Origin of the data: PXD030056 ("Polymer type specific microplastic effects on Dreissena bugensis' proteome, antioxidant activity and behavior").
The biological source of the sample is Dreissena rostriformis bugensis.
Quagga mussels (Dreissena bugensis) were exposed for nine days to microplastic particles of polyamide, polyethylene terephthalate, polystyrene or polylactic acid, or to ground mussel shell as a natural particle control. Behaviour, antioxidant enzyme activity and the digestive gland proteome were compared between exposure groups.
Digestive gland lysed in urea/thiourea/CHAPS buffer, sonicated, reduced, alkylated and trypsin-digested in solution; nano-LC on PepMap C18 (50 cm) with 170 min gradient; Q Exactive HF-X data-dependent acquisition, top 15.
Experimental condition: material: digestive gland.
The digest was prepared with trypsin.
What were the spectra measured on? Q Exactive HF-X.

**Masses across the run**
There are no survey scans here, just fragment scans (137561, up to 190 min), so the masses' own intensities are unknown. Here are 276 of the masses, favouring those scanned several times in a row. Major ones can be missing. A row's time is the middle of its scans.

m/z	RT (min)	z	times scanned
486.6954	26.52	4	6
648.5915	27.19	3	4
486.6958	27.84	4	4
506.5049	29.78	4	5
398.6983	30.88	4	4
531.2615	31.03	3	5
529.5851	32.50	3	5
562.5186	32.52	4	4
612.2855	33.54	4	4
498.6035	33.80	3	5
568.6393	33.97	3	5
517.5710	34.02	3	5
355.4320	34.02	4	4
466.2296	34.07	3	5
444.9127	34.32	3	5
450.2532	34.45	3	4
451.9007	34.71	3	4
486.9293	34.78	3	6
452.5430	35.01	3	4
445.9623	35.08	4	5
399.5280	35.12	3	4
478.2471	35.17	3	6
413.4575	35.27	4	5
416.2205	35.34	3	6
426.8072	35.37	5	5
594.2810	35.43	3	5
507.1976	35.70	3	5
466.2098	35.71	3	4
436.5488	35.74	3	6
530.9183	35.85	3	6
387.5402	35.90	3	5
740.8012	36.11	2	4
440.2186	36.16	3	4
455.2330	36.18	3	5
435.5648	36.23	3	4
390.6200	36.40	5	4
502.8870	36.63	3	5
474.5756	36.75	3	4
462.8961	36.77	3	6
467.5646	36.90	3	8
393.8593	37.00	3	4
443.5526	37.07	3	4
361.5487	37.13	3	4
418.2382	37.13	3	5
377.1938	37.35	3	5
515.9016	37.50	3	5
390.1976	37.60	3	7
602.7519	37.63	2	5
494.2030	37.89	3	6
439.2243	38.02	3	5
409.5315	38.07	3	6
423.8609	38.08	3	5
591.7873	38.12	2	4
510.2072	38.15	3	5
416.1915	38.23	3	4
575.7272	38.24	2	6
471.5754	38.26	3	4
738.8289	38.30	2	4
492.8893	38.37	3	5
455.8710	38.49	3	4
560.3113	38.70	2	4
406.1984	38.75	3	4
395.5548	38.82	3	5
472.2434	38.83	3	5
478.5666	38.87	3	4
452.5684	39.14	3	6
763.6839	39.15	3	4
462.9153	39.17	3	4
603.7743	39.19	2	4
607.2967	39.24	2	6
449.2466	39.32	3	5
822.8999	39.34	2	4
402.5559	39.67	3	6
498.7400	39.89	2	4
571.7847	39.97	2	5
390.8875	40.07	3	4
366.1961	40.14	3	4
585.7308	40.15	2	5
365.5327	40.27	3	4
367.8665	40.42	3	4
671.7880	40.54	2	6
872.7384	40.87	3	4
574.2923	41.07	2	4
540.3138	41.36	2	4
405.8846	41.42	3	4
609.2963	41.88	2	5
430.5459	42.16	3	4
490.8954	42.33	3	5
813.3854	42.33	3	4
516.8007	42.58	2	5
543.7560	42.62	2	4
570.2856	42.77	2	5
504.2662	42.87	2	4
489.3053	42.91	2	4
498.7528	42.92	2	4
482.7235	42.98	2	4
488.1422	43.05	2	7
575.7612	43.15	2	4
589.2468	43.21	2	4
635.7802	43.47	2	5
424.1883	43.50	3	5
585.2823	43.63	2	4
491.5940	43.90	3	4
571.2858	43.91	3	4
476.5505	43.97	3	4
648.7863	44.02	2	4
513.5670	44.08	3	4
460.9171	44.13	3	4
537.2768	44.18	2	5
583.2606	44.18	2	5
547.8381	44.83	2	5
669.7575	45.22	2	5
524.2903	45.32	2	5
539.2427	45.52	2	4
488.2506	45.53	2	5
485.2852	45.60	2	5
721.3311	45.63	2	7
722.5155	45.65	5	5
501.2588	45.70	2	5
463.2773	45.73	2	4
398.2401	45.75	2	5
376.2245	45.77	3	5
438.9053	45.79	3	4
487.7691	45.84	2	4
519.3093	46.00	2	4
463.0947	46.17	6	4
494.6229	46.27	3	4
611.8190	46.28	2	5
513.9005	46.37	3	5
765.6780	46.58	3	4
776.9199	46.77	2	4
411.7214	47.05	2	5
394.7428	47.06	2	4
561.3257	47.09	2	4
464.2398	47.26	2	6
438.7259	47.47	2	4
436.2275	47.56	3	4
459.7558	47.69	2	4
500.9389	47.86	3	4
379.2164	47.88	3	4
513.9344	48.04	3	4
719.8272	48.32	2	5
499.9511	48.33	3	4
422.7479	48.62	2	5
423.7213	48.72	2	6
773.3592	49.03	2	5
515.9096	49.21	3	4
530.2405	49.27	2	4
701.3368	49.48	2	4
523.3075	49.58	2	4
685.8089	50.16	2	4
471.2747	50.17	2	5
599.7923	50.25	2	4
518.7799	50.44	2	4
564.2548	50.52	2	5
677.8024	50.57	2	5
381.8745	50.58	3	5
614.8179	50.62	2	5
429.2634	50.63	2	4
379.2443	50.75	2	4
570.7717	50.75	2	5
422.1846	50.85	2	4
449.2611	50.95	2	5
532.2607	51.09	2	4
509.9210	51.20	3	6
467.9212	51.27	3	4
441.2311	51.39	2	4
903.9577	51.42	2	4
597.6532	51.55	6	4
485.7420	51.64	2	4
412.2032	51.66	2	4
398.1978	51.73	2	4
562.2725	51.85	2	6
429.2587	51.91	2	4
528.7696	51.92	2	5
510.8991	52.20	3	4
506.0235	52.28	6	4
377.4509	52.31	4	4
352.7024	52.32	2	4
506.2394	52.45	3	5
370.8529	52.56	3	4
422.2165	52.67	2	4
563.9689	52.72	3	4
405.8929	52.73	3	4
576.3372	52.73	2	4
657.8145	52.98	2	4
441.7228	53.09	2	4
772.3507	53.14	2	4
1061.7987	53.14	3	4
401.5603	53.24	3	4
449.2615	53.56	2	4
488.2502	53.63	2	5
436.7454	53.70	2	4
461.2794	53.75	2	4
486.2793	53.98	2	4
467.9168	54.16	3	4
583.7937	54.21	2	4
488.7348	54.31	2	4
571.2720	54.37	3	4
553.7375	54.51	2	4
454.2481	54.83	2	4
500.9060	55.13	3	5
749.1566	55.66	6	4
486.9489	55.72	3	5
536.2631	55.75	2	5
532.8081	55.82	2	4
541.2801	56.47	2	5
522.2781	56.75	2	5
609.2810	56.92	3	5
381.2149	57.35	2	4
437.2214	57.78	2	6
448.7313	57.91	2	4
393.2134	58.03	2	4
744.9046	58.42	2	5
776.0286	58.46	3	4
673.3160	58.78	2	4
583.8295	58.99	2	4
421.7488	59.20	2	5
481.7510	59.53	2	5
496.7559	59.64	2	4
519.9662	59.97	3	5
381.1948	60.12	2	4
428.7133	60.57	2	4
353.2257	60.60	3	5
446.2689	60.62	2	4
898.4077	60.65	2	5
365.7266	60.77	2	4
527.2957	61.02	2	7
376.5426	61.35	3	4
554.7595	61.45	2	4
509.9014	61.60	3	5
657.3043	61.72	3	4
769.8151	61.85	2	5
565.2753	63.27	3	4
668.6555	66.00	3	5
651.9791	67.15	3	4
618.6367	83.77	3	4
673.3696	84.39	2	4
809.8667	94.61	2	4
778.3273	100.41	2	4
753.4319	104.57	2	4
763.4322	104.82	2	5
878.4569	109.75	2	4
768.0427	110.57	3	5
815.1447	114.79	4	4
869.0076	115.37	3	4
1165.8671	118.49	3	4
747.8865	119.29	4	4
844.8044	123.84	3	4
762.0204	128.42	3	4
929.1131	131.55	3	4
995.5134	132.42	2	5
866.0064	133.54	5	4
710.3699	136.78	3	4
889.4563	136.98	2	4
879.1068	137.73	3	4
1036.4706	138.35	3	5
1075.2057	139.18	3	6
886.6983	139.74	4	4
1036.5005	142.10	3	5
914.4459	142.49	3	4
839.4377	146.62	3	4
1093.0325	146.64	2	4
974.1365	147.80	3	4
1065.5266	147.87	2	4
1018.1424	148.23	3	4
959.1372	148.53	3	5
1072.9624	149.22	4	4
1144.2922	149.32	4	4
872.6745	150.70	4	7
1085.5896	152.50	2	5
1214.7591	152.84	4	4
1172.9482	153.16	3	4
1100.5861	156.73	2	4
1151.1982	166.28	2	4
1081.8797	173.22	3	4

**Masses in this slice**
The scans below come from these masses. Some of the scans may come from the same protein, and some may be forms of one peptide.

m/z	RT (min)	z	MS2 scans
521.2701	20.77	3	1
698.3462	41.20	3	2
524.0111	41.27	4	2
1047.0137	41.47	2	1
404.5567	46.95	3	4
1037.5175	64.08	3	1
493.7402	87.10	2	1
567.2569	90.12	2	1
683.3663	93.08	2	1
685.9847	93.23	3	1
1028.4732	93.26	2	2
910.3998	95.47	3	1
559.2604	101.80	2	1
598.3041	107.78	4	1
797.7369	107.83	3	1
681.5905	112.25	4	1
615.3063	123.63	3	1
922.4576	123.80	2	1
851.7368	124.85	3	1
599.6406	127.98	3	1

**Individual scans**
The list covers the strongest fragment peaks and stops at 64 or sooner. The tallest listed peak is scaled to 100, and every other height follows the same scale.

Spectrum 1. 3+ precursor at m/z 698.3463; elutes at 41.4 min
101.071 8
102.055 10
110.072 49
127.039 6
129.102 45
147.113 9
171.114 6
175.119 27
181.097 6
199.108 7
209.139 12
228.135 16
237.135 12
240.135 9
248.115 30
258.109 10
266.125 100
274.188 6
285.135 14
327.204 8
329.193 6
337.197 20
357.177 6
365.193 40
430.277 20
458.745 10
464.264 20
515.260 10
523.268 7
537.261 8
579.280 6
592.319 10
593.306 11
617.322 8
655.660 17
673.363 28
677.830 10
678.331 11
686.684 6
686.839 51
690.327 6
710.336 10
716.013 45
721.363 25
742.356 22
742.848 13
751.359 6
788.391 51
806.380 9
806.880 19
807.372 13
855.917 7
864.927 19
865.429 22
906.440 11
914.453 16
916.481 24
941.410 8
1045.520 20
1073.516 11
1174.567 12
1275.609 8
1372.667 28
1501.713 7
Peak identities: no ion series assigned
Putative peptide: unidentified

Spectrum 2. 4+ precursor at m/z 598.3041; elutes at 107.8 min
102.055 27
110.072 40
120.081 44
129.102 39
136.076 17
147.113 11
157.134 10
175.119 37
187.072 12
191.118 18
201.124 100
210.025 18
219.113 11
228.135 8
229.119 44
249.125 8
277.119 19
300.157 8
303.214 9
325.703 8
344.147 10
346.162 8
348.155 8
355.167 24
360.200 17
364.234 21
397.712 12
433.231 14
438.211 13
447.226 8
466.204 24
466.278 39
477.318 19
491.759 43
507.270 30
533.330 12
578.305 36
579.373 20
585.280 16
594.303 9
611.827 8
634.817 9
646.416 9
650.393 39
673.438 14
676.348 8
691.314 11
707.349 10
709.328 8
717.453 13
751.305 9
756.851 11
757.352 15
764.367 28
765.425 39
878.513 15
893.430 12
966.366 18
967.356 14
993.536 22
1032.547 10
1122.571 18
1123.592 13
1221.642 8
Peak identities:
175.119: y1
303.214: y2
466.278: y3
650.393: y5
325.703: y5(2+)
765.425: y6
878.513: y7
993.536: y8
1122.571: y9
1221.642: y10
466.204: b5
594.303: b6
709.328: b7
355.167: b7(2+)
447.226: b9(2+)
585.280: b11(2+)
634.817: b12(2+)
756.851: b14(2+)
1032.547: y18-NH3(2+)
691.314: b7-H2O
346.162: b7-H2O(2+)
438.211: a5
300.157: int. DIA
344.147: int. VED
348.155: int. AFE
102.055: imm E
110.072: imm H
120.081: imm F
136.076: imm Y
757.352: b14(2+) 13C
Putative peptide: HGDGVKDIAFEVEDLDAIYKR (99%)
Source protein: 4-hydroxyphenylpyruvate dioxygenase (DPMN_100231, A0A9D4LGE7, Dreissena polymorpha)

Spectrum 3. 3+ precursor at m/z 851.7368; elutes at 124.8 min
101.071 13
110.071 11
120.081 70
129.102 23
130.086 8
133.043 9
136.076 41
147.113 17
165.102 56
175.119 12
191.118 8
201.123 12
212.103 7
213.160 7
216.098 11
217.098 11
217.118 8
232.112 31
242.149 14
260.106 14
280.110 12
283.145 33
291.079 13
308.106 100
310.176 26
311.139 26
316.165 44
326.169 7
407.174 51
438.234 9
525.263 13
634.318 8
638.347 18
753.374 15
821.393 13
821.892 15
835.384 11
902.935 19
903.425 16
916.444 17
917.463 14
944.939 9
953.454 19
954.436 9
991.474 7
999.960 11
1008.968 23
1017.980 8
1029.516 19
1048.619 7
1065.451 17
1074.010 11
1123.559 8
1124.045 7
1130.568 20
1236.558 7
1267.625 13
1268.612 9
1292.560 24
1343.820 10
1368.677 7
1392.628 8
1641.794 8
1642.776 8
Peak identities:
147.113: y1
310.176: y2
438.234: y3
525.263: y4
638.347: y5
753.374: y6
916.444: y7
1029.516: y8
1130.568: y9
1267.625: y10
634.318: y10(2+)
1368.677: y11
1641.794: y14
821.393: y14(2+)
902.935: y15(2+)
953.454: y16(2+)
1074.010: y18(2+)
1123.559: y19(2+)
308.106: b2
407.174: b3
129.102: y1-H2O
130.086: y1-NH3
944.939: y16-NH3(2+)
1008.968: y17-NH3(2+)
280.110: a2
201.123: int. LS
213.160: int. VI
216.098: int. SQ
232.112: int. C[Carbamidomethyl]V-CO
242.149: int. IQ
260.106: int. C[Carbamidomethyl]V
101.071: imm Q
110.071: imm H
120.081: imm F
133.043: imm C(cam)
136.076: imm Y
821.892: y14(2+) 13C
Putative peptide: FC[Carbamidomethyl]VIQTYGDTTHTLYDLSQYK (99%)
Source protein: 4-hydroxyphenylpyruvate dioxygenase (DPMN_100231, A0A9D4LGE7, Dreissena polymorpha)

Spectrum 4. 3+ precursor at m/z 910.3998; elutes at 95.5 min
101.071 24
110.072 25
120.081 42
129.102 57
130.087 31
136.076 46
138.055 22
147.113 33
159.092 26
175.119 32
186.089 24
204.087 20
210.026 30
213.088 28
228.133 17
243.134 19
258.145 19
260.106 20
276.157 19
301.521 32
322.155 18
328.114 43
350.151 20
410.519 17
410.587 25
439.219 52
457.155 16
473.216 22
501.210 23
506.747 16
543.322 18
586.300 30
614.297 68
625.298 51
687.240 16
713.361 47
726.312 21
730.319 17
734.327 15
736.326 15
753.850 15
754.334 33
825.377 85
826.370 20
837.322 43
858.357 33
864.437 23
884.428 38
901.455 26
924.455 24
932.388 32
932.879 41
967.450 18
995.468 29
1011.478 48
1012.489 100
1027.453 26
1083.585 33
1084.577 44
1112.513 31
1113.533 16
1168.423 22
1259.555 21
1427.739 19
Peak identities:
147.113: y1
276.157: y2
439.219: y3
625.298: y4
754.334: y5
825.377: y6
924.455: y7
1011.478: y8
1112.513: y9
1259.555: y10
858.357: y14(2+)
501.210: b4
614.297: b5
713.361: b6
884.428: b8
1012.489: b9
506.747: b9(2+)
129.102: y1-H2O
130.087: y1-NH3
258.145: y2-H2O
736.326: y5-H2O
995.468: b9-NH3
726.312: b13-NH3(2+)
473.216: a4
586.300: a5
213.088: int. PD
322.155: int. WY-CO
328.114: int. PDD
350.151: int. WY
457.155: int. PDDE
101.071: imm Q
110.072: imm H
120.081: imm F
136.076: imm Y
159.092: imm W
Putative peptide: FTDHIVGNQPDDEM[Oxidation]TSVAEWYEK at M+2 (95%)
Source protein: 4-hydroxyphenylpyruvate dioxygenase (DPMN_100231, A0A9D4LGE7, Dreissena polymorpha)

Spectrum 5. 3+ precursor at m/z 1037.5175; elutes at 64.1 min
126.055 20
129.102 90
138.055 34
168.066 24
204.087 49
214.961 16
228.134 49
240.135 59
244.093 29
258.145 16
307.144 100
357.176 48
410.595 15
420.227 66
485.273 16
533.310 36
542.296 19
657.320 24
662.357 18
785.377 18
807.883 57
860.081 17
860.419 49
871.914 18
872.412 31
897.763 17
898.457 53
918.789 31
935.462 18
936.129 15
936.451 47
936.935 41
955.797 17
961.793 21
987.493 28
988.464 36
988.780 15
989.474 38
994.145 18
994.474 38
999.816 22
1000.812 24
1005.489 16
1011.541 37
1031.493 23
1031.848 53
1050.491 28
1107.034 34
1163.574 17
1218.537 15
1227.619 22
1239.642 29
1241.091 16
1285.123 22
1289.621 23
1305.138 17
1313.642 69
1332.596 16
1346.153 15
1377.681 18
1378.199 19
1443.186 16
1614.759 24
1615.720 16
Peak identities: no ion series assigned
Putative peptide: unassigned

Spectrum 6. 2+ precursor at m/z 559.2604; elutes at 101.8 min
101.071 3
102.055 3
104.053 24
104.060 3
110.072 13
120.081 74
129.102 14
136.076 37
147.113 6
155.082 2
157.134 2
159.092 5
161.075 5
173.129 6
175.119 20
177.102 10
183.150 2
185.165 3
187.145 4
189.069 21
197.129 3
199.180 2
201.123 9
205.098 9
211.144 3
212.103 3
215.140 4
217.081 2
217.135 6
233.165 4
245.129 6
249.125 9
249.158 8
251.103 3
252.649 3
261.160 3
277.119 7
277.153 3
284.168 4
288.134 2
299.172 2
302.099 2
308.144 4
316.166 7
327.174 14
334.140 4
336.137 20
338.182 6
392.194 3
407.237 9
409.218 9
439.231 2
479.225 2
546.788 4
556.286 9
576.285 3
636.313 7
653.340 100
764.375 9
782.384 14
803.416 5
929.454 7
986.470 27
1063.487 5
Peak identities:
175.119: y1
338.182: y2
409.218: y3
556.286: y4
653.340: y5
327.174: y5(2+)
782.384: y6
929.454: y7
986.470: y8
189.069: b2
336.137: b3
392.194: y3-NH3
636.313: y5-NH3
764.375: y6-H2O
161.075: a2
308.144: a3
177.102: int. GF-CO
205.098: int. GF
217.135: int. PF-CO
245.129: int. PF
249.125: int. FE-CO
277.119: int. FE
316.166: int. PFA
334.140: int. GFE
479.225: int. PFAY
102.055: imm E
104.053: imm M
120.081: imm F
136.076: imm Y
Putative peptide: MGFEPFAYR (99%)
Source protein: 4-hydroxyphenylpyruvate dioxygenase (DPMN_100231, A0A9D4LGE7, Dreissena polymorpha)

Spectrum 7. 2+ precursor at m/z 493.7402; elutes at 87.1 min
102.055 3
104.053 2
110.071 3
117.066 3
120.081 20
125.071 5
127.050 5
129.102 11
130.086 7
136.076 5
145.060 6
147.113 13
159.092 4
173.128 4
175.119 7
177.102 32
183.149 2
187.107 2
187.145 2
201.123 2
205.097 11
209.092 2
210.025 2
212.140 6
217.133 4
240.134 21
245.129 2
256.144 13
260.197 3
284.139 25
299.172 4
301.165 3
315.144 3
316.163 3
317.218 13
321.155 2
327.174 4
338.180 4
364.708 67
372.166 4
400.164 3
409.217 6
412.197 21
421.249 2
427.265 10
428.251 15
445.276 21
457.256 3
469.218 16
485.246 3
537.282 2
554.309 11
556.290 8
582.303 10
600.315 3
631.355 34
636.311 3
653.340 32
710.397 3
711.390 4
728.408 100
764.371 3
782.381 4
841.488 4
Against scan 6, the neutral mass is about 131.04 Da lighter. The peaks in common include that scan's y1, y2, y3, y4, y5, y5(2+) and y6. Shifted by that mass: scan 6's b3 to 205.097 (b2 here).
Peak identities:
175.119: y1
338.180: y2
409.217: y3
556.290: y4
653.340: y5
327.174: y5(2+)
782.381: y6
205.097: b2
321.155: y2-NH3
636.311: y5-NH3
764.371: y6-H2O
177.102: a2
316.163: int. PFA
102.055: imm E
120.081: imm F
136.076: imm Y
Putative peptide: GFEPFAYR (99%)
Source protein: 4-hydroxyphenylpyruvate dioxygenase (DPMN_100231, A0A9D4LGE7, Dreissena polymorpha)

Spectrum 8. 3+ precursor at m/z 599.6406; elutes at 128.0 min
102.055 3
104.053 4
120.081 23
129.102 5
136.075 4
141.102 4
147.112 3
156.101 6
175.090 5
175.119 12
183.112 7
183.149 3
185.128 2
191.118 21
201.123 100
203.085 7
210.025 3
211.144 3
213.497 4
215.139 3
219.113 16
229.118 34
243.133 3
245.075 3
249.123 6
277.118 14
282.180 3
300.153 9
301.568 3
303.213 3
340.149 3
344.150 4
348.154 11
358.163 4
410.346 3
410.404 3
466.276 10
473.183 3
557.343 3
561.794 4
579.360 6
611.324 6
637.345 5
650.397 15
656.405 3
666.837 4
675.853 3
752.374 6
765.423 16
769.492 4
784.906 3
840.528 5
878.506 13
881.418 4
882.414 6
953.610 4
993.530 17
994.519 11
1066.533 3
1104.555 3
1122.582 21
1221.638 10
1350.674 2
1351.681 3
Compared with scan 2, this peptide measures about 593.29 Da lighter. Shared peaks include that scan's y2, y3, y5, y6, y7, y8, y9 and y10.
Peak identities:
175.119: y1
303.213: y2
466.276: y3
579.360: y4
650.397: y5
765.423: y6
878.506: y7
993.530: y8
1122.582: y9
561.794: y9(2+)
1221.638: y10
611.324: y10(2+)
1350.674: y11
675.853: y11(2+)
784.906: y13(2+)
229.118: b2
300.153: b3
1104.555: y9-H2O
666.837: y11-H2O(2+)
201.123: a2
185.128: int. IA
191.118: int. AF-CO
219.113: int. AF
245.075: int. ED
249.123: int. FE-CO
277.118: int. FE
340.149: int. EVE-H2O
348.154: int. AFE
358.163: int. EVE
473.183: int. EVED
102.055: imm E
120.081: imm F
136.075: imm Y
1351.681: y11 13C
Putative peptide: DIAFEVEDLDAIYKR (99%)
Source protein: 4-hydroxyphenylpyruvate dioxygenase (DPMN_100231, A0A9D4LGE7, Dreissena polymorpha)

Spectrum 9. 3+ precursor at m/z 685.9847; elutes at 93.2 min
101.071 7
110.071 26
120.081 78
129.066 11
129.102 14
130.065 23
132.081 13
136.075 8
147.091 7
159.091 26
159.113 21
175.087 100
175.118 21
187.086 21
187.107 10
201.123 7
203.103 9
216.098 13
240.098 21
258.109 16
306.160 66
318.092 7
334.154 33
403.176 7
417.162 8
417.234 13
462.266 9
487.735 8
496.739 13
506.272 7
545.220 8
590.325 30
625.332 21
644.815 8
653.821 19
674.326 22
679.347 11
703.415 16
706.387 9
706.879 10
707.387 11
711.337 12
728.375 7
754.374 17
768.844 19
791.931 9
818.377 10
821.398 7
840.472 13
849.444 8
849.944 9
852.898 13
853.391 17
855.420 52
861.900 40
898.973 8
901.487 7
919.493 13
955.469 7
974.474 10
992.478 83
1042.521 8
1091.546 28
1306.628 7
Peak identities:
175.118: y1
462.266: y4
625.332: y5
754.374: y6
855.420: y7
992.478: y8
496.739: y8(2+)
1091.546: y9
1306.628: y11
653.821: y11(2+)
711.337: y12(2+)
768.844: y13(2+)
818.377: y14(2+)
861.900: y15(2+)
334.154: b2
974.474: y8-H2O
487.735: y8-H2O(2+)
644.815: y11-H2O(2+)
852.898: y15-H2O(2+)
853.391: y15-NH3(2+)
403.176: b3-H2O
306.160: a2
159.113: int. SV-CO
187.107: int. SV
201.123: int. SL
216.098: int. SQ
318.092: int. DDS
417.162: int. SVDD
101.071: imm Q
110.071: imm H
120.081: imm F
136.075: imm Y
159.091: imm W
Putative peptide: FWSVDDSQVHTEYSSLR (99%)
Source protein: 4-hydroxyphenylpyruvate dioxygenase (DPMN_100231, A0A9D4LGE7, Dreissena polymorpha)

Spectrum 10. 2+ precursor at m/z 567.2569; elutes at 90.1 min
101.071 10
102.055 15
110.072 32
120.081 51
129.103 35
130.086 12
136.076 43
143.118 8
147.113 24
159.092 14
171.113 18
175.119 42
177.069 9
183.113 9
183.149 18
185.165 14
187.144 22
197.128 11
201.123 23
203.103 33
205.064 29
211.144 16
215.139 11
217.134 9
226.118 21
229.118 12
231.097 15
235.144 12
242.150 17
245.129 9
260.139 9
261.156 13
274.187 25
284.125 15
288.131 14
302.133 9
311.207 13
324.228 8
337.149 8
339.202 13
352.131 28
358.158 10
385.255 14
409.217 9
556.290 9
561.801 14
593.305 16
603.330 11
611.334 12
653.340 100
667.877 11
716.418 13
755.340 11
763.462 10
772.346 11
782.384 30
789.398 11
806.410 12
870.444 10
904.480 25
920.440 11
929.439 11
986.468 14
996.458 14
Compared with scan 6, the neutral mass is about 15.99 Da heavier. Recurring here: scan 6's y1, y3, y4, y5, y6, y7 and y8. Shifted by that mass: scan 6's b2 to 205.064, b3 to 352.131.
Peak identities:
175.119: y1
409.217: y3
556.290: y4
653.340: y5
782.384: y6
929.439: y7
986.468: y8
205.064: b2
352.131: b3
177.069: a2
102.055: imm E
120.081: imm F
136.076: imm Y
Putative peptide: M[Oxidation]GFEPFAYR (99%)
Source protein: 4-hydroxyphenylpyruvate dioxygenase (DPMN_100231, A0A9D4LGE7, Dreissena polymorpha)

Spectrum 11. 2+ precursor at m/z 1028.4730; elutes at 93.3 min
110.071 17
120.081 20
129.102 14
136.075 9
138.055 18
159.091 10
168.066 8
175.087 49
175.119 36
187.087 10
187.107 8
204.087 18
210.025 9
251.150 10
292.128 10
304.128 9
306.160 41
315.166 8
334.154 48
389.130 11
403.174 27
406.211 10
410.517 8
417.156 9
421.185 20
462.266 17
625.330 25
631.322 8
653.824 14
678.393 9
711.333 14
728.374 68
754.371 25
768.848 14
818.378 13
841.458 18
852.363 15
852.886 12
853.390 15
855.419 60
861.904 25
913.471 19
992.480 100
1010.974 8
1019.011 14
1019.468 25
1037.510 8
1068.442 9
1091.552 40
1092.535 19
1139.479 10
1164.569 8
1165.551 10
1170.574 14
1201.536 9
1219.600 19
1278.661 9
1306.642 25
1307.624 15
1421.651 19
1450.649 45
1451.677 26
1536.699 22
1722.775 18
The same neutral mass as scan 9, in a different charge state and at about the same time. The peaks in common include scan 9's y8, y9, y11, y11(2+), y12(2+), y13(2+), y14(2+) and y15(2+).
Peak identities:
175.119: y1
462.266: y4
625.330: y5
754.371: y6
855.419: y7
992.480: y8
1091.552: y9
1219.600: y10
1306.642: y11
653.824: y11(2+)
1421.651: y12
711.333: y12(2+)
1536.699: y13
768.848: y13(2+)
818.378: y14(2+)
1722.775: y15
861.904: y15(2+)
334.154: b2
421.185: b3
1201.536: b10
852.886: y15-H2O(2+)
853.390: y15-NH3(2+)
403.174: b3-H2O
306.160: a2
1019.468: precursor-H2O(2+)
187.107: int. SV
315.166: int. SQV
110.071: imm H
120.081: imm F
136.075: imm Y
159.091: imm W
Putative peptide: FWSVDDSQVHTEYSSLR (99%)
Source protein: 4-hydroxyphenylpyruvate dioxygenase (DPMN_100231, A0A9D4LGE7, Dreissena polymorpha)

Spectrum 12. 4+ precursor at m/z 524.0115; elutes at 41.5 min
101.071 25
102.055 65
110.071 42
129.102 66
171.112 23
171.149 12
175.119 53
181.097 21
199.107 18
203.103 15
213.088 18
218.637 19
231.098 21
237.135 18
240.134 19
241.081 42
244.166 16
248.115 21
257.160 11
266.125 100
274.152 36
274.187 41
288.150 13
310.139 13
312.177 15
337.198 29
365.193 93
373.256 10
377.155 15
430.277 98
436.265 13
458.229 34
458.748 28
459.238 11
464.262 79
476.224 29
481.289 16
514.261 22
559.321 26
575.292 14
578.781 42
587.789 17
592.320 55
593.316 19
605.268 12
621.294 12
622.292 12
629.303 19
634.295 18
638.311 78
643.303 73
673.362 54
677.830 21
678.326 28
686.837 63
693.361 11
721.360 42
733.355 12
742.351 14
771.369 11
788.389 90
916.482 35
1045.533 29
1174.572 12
Peak identities: no ion series assigned
Putative peptide: no reliable match

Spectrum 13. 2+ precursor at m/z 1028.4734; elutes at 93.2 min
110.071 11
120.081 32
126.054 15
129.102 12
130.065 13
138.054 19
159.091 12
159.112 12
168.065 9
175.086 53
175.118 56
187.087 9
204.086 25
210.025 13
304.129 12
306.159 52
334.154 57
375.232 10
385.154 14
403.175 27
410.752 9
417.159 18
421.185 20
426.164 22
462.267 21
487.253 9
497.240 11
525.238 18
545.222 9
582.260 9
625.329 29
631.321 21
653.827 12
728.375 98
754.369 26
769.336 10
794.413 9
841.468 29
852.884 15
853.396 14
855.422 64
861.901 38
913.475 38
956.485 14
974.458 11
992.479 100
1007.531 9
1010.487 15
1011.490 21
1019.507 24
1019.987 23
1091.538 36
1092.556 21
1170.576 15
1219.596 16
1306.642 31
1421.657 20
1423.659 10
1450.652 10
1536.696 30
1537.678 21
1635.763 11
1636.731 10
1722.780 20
Same neutral mass as scan 9, in a different charge state and at about the same time. Shared peaks include scan 9's y5, y6, y7, y8, y9, y11, y11(2+) and y15(2+).
Peak identities:
175.118: y1
375.232: y3
462.267: y4
625.329: y5
754.369: y6
855.422: y7
992.479: y8
1091.538: y9
1219.596: y10
1306.642: y11
653.827: y11(2+)
1421.657: y12
1536.696: y13
1635.763: y14
1722.780: y15
861.901: y15(2+)
334.154: b2
421.185: b3
974.458: y8-H2O
852.884: y15-H2O(2+)
853.396: y15-NH3(2+)
403.175: b3-H2O
306.159: a2
417.159: int. SVDD
110.071: imm H
120.081: imm F
159.091: imm W
Putative peptide: FWSVDDSQVHTEYSSLR (99%)
Source protein: 4-hydroxyphenylpyruvate dioxygenase (DPMN_100231, A0A9D4LGE7, Dreissena polymorpha)

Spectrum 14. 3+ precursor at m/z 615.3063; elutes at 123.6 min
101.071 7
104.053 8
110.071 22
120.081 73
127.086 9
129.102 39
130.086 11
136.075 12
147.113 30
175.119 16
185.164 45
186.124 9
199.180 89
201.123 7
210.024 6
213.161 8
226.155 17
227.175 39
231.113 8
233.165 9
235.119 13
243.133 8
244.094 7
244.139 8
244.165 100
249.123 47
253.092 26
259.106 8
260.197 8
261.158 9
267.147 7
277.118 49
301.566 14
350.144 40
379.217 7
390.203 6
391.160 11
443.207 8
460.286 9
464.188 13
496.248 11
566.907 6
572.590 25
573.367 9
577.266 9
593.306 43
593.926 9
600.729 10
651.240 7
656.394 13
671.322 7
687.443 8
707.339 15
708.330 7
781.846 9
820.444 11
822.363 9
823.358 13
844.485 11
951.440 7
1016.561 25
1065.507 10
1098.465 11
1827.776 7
Peak identities:
147.113: y1
244.165: y2
496.248: y4
593.306: y5
707.339: y6
820.444: y7
1065.507: y9
671.322: y11(2+)
227.175: b2
129.102: y1-H2O
130.086: y1-NH3
226.155: y2-H2O
199.180: a2
233.165: int. LF-CO
235.119: int. PH
244.094: int. EN
249.123: int. FE-CO
253.092: int. HD
259.106: int. FE-H2O
261.158: int. LF
277.118: int. FE
350.144: int. PHD
390.203: int. LFE
391.160: int. FEN
464.188: int. NPHD
104.053: imm M
110.071: imm H
120.081: imm F
Putative peptide: ILFEFENMLNPHDPK (99%)
Source protein: 4-hydroxyphenylpyruvate dioxygenase (DPMN_100231, A0A9D4LGE7, Dreissena polymorpha)

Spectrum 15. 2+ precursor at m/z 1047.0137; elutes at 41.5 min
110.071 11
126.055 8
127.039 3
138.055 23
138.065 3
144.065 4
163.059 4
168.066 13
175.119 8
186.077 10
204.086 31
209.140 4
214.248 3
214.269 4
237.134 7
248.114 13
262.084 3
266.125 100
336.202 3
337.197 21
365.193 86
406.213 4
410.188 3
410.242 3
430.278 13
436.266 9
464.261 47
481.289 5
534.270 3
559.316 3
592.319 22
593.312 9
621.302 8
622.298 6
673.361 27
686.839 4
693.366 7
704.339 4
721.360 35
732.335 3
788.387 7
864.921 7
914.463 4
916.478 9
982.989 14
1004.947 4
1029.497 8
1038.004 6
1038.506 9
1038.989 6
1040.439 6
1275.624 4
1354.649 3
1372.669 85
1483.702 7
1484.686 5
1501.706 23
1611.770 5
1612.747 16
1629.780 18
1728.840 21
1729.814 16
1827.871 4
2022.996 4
Peak identities: no ion series assigned
Putative peptide: no reliable match

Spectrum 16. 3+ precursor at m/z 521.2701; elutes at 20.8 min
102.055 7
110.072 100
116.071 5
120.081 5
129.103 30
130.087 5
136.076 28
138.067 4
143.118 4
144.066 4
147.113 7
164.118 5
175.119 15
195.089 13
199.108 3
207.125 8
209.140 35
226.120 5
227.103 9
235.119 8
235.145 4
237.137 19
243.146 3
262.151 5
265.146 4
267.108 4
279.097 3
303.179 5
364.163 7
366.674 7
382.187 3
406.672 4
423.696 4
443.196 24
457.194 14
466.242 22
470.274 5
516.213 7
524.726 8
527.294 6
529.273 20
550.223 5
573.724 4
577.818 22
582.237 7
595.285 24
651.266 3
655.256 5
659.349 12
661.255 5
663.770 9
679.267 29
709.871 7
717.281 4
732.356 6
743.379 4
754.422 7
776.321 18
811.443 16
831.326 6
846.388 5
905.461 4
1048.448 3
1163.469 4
Peak identities:
175.119: y1
303.179: y3
529.273: y5
754.422: y7
811.443: y8
470.274: y9(2+)
527.294: y10(2+)
577.818: y11(2+)
659.349: y12(2+)
709.871: y13(2+)
144.066: b1
227.103: b2-H2O
116.071: a1
102.055: imm E
136.076: imm Y
Putative peptide: [Acetyl]-TTYTNKGPKPEAGR (99%)
Source protein: 4-hydroxyphenylpyruvate dioxygenase (DPMN_100231, A0A9D4LGE7, Dreissena polymorpha)

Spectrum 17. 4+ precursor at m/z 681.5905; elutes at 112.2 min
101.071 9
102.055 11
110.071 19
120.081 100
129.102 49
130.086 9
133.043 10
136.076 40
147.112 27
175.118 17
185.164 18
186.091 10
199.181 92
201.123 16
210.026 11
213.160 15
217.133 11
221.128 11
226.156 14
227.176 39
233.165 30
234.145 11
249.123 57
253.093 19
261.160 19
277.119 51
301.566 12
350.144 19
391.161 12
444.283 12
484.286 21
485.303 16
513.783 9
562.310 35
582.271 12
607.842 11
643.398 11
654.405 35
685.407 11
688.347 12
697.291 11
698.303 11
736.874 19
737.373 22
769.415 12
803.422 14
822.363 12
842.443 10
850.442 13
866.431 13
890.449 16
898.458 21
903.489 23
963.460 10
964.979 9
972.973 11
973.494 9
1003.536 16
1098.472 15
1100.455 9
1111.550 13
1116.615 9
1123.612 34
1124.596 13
Against scan 14, this peptide measures about 879.44 Da heavier. Shared peaks include that scan's b2 and y1. Shifted by that mass: scan 14's y2 to 1123.612 (y10 here).
Peak identities:
147.112: y1
234.145: y2
484.286: y4
769.415: y7
898.458: y8
513.783: y9(2+)
1123.612: y10
562.310: y10(2+)
688.347: y12(2+)
736.874: y13(2+)
850.442: y15(2+)
972.973: y17(2+)
227.176: b2
129.102: y1-H2O
130.086: y1-NH3
1111.550: b19-H2O(2+)
199.181: a2
350.144: int. PHD
391.161: int. FEN
102.055: imm E
110.071: imm H
120.081: imm F
737.373: y13(2+) 13C
Putative peptide: ILFEFENMLNPHDPKEIGDHLSK (99%)
Source protein: 4-hydroxyphenylpyruvate dioxygenase (DPMN_100231, A0A9D4LGE7, Dreissena polymorpha)

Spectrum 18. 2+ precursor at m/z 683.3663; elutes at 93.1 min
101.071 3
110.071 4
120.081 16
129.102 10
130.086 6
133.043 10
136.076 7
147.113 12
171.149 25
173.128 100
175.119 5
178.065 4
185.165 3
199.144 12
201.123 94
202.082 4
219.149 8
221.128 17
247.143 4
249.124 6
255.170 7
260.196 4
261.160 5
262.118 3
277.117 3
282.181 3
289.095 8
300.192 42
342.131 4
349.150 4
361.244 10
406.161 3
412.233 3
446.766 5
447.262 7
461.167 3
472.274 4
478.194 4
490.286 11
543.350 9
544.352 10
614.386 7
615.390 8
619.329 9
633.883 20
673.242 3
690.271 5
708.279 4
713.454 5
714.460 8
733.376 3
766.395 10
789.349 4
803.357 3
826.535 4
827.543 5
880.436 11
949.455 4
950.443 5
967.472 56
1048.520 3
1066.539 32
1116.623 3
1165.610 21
Peak identities:
147.113: y1
260.196: y2
361.244: y3
490.286: y4
619.329: y5
766.395: y6
880.436: y7
967.472: y8
1066.539: y9
1165.610: y10
201.123: b2
300.192: b3
129.102: y1-H2O
130.086: y1-NH3
472.274: y4-H2O
949.455: y8-H2O
950.443: y8-NH3
1048.520: y9-H2O
282.181: b3-H2O
173.128: a2
171.149: int. VV-CO
199.144: int. VV
202.082: int. SN
262.118: int. NF
277.117: int. FE
349.150: int. SNF
406.161: int. FEE
478.194: int. SNFE
120.081: imm F
Putative peptide: SIVVSNFEETIK (99%)
Source protein: 4-hydroxyphenylpyruvate dioxygenase (DPMN_100231, A0A9D4LGE7, Dreissena polymorpha)
Looks chimeric with: TFC[Carbamidomethyl]QLVAPTVVK, 2+, precursor 681.88. Ions: b2 249.124, y5 543.350, y6 614.386, y7 713.454, y8 826.535

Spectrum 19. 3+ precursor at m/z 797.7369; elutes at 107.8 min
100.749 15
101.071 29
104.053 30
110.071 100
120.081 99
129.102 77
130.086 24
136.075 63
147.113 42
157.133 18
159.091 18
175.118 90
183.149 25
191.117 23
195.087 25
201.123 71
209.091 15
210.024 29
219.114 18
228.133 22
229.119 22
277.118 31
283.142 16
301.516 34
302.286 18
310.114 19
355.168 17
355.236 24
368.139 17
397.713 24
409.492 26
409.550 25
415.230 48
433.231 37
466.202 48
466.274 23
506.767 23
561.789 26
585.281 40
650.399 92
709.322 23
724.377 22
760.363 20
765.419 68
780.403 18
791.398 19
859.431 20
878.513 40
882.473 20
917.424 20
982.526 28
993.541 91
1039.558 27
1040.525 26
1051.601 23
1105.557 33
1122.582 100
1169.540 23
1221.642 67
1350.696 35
Peak identities:
175.118: y1
466.274: y3
650.399: y5
765.419: y6
878.513: y7
993.541: y8
1122.582: y9
561.789: y9(2+)
1221.642: y10
1350.696: y11
195.087: b2
310.114: b3
466.202: b5
709.322: b7
355.168: b7(2+)
1040.525: b10
1169.540: b11
585.281: b11(2+)
1105.557: y9-NH3
791.398: precursor-H2O(3+)
191.117: int. AF-CO
201.123: int. DI-CO
219.114: int. AF
229.119: int. DI
277.118: int. FE
110.071: imm H
120.081: imm F
136.075: imm Y
Putative peptide: HGDGVKDIAFEVEDLDAIYKR at M+1 (99%)
Source protein: 4-hydroxyphenylpyruvate dioxygenase (DPMN_100231, A0A9D4LGE7, Dreissena polymorpha)

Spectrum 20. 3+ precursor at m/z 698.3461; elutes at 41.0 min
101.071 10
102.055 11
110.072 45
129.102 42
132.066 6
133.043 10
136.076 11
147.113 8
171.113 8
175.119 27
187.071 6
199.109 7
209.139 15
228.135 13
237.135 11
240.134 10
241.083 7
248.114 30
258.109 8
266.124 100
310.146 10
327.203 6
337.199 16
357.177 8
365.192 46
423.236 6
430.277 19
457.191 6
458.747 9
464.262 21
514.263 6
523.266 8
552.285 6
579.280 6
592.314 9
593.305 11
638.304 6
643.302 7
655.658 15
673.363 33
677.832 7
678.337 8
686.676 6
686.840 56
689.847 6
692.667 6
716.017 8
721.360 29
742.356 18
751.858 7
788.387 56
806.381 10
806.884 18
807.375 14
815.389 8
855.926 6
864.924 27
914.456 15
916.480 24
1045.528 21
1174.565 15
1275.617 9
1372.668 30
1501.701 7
Peak identities: no ion series assigned
Putative peptide: no confident match

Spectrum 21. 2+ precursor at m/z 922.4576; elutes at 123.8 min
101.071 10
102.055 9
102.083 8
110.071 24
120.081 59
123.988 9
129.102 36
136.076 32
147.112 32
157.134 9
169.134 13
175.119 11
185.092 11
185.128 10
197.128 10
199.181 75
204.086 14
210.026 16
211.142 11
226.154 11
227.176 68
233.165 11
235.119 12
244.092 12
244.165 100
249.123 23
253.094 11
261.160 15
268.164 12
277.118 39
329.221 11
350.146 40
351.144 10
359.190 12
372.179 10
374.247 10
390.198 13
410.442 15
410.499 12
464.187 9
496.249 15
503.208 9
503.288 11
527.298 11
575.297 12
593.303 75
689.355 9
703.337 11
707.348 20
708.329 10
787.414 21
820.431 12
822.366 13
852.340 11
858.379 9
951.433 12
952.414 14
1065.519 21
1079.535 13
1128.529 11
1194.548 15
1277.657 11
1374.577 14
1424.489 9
The same neutral mass as scan 14, at another charge and at about the same time. The peaks in common include scan 14's b2, y1, y2, y4, y5, y6, y7 and y9.
Peak identities:
147.112: y1
244.165: y2
359.190: y3
496.249: y4
593.303: y5
707.348: y6
820.431: y7
1065.519: y9
1194.548: y10
227.176: b2
374.247: b3
503.288: b4
129.102: y1-H2O
226.154: y2-H2O
575.297: y5-H2O
199.181: a2
233.165: int. LF-CO
235.119: int. PH
244.092: int. EN
249.123: int. FE-CO
253.094: int. HD
261.160: int. LF
277.118: int. FE
350.146: int. PHD
464.187: int. NPHD
102.055: imm E
110.071: imm H
120.081: imm F
Putative peptide: ILFEFENMLNPHDPK (99%)
Source protein: 4-hydroxyphenylpyruvate dioxygenase (DPMN_100231, A0A9D4LGE7, Dreissena polymorpha)

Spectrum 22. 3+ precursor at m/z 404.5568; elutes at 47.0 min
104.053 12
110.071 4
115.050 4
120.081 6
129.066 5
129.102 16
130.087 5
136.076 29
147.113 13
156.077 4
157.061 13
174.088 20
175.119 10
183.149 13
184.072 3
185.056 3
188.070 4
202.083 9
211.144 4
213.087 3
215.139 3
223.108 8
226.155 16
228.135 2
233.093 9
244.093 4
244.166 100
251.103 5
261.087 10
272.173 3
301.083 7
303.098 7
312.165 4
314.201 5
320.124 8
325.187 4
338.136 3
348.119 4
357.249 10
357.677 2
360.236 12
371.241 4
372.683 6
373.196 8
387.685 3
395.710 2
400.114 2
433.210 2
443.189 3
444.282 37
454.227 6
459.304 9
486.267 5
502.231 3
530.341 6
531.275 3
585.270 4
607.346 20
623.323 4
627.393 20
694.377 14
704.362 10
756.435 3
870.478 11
Peak identities:
175.119: y1
360.236: y3
459.304: y4
530.341: y5
627.393: y6
314.201: y6(2+)
756.435: y7
870.478: y8
585.270: b5
104.053: imm M
Putative peptide: MPINEPAVGKR (99%)
Source protein: 4-hydroxyphenylpyruvate dioxygenase (DPMN_100231, A0A9D4LGE7, Dreissena polymorpha)

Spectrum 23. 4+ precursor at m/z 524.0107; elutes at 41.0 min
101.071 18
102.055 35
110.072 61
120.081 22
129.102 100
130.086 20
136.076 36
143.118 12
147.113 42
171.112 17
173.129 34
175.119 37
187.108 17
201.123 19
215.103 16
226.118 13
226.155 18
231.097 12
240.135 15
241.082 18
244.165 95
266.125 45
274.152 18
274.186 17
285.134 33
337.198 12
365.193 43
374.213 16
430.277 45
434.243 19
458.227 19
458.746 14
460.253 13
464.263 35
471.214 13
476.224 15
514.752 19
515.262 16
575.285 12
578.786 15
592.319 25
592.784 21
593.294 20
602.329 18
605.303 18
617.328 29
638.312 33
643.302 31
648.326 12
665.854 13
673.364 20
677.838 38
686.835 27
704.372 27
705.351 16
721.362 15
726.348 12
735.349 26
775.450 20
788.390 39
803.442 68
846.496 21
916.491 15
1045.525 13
Peak identities: no ion series assigned
Putative peptide: unidentified

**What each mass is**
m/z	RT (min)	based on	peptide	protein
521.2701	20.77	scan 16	[Acetyl]-TTYTNKGPKPEAGR	4-hydroxyphenylpyruvate dioxygenase (A0A9D4LGE7)
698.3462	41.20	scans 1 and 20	unknown	-
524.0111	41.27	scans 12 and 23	unknown	-
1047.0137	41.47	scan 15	unknown	-
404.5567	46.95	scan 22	MPINEPAVGKR	4-hydroxyphenylpyruvate dioxygenase (A0A9D4LGE7)
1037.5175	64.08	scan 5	unknown	-
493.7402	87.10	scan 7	GFEPFAYR	4-hydroxyphenylpyruvate dioxygenase (A0A9D4LGE7)
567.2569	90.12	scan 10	M[Oxidation]GFEPFAYR	4-hydroxyphenylpyruvate dioxygenase (A0A9D4LGE7)
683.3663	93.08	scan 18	SIVVSNFEETIK	4-hydroxyphenylpyruvate dioxygenase (A0A9D4LGE7)
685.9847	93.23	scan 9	FWSVDDSQVHTEYSSLR	4-hydroxyphenylpyruvate dioxygenase (A0A9D4LGE7)
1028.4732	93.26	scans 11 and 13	FWSVDDSQVHTEYSSLR	4-hydroxyphenylpyruvate dioxygenase (A0A9D4LGE7)
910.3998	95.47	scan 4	FTDHIVGNQPDDEM[Oxidation]TSVAEWYEK at M+2	4-hydroxyphenylpyruvate dioxygenase (A0A9D4LGE7)
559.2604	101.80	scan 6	MGFEPFAYR	4-hydroxyphenylpyruvate dioxygenase (A0A9D4LGE7)
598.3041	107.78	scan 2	HGDGVKDIAFEVEDLDAIYKR	4-hydroxyphenylpyruvate dioxygenase (A0A9D4LGE7)
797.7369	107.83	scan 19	HGDGVKDIAFEVEDLDAIYKR at M+1	4-hydroxyphenylpyruvate dioxygenase (A0A9D4LGE7)
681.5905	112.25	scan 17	ILFEFENMLNPHDPKEIGDHLSK	4-hydroxyphenylpyruvate dioxygenase (A0A9D4LGE7)
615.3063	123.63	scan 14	ILFEFENMLNPHDPK	4-hydroxyphenylpyruvate dioxygenase (A0A9D4LGE7)
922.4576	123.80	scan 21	ILFEFENMLNPHDPK	4-hydroxyphenylpyruvate dioxygenase (A0A9D4LGE7)
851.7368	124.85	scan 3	FC[Carbamidomethyl]VIQTYGDTTHTLYDLSQYK	4-hydroxyphenylpyruvate dioxygenase (A0A9D4LGE7)
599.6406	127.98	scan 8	DIAFEVEDLDAIYKR	4-hydroxyphenylpyruvate dioxygenase (A0A9D4LGE7)

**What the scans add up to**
- Scans 2, 3, 4, 6, 7, 8, 9, 10, 11, 13, 14, 16, 17, 18, 19, 21 and 22: 12 peptides of 4-hydroxyphenylpyruvate dioxygenase (DPMN_100231, A0A9D4LGE7, Dreissena polymorpha). These scans cover residues 2-15, 40-48, 67-110, 134-154, 182-204 and 211-250 of its 383 residues.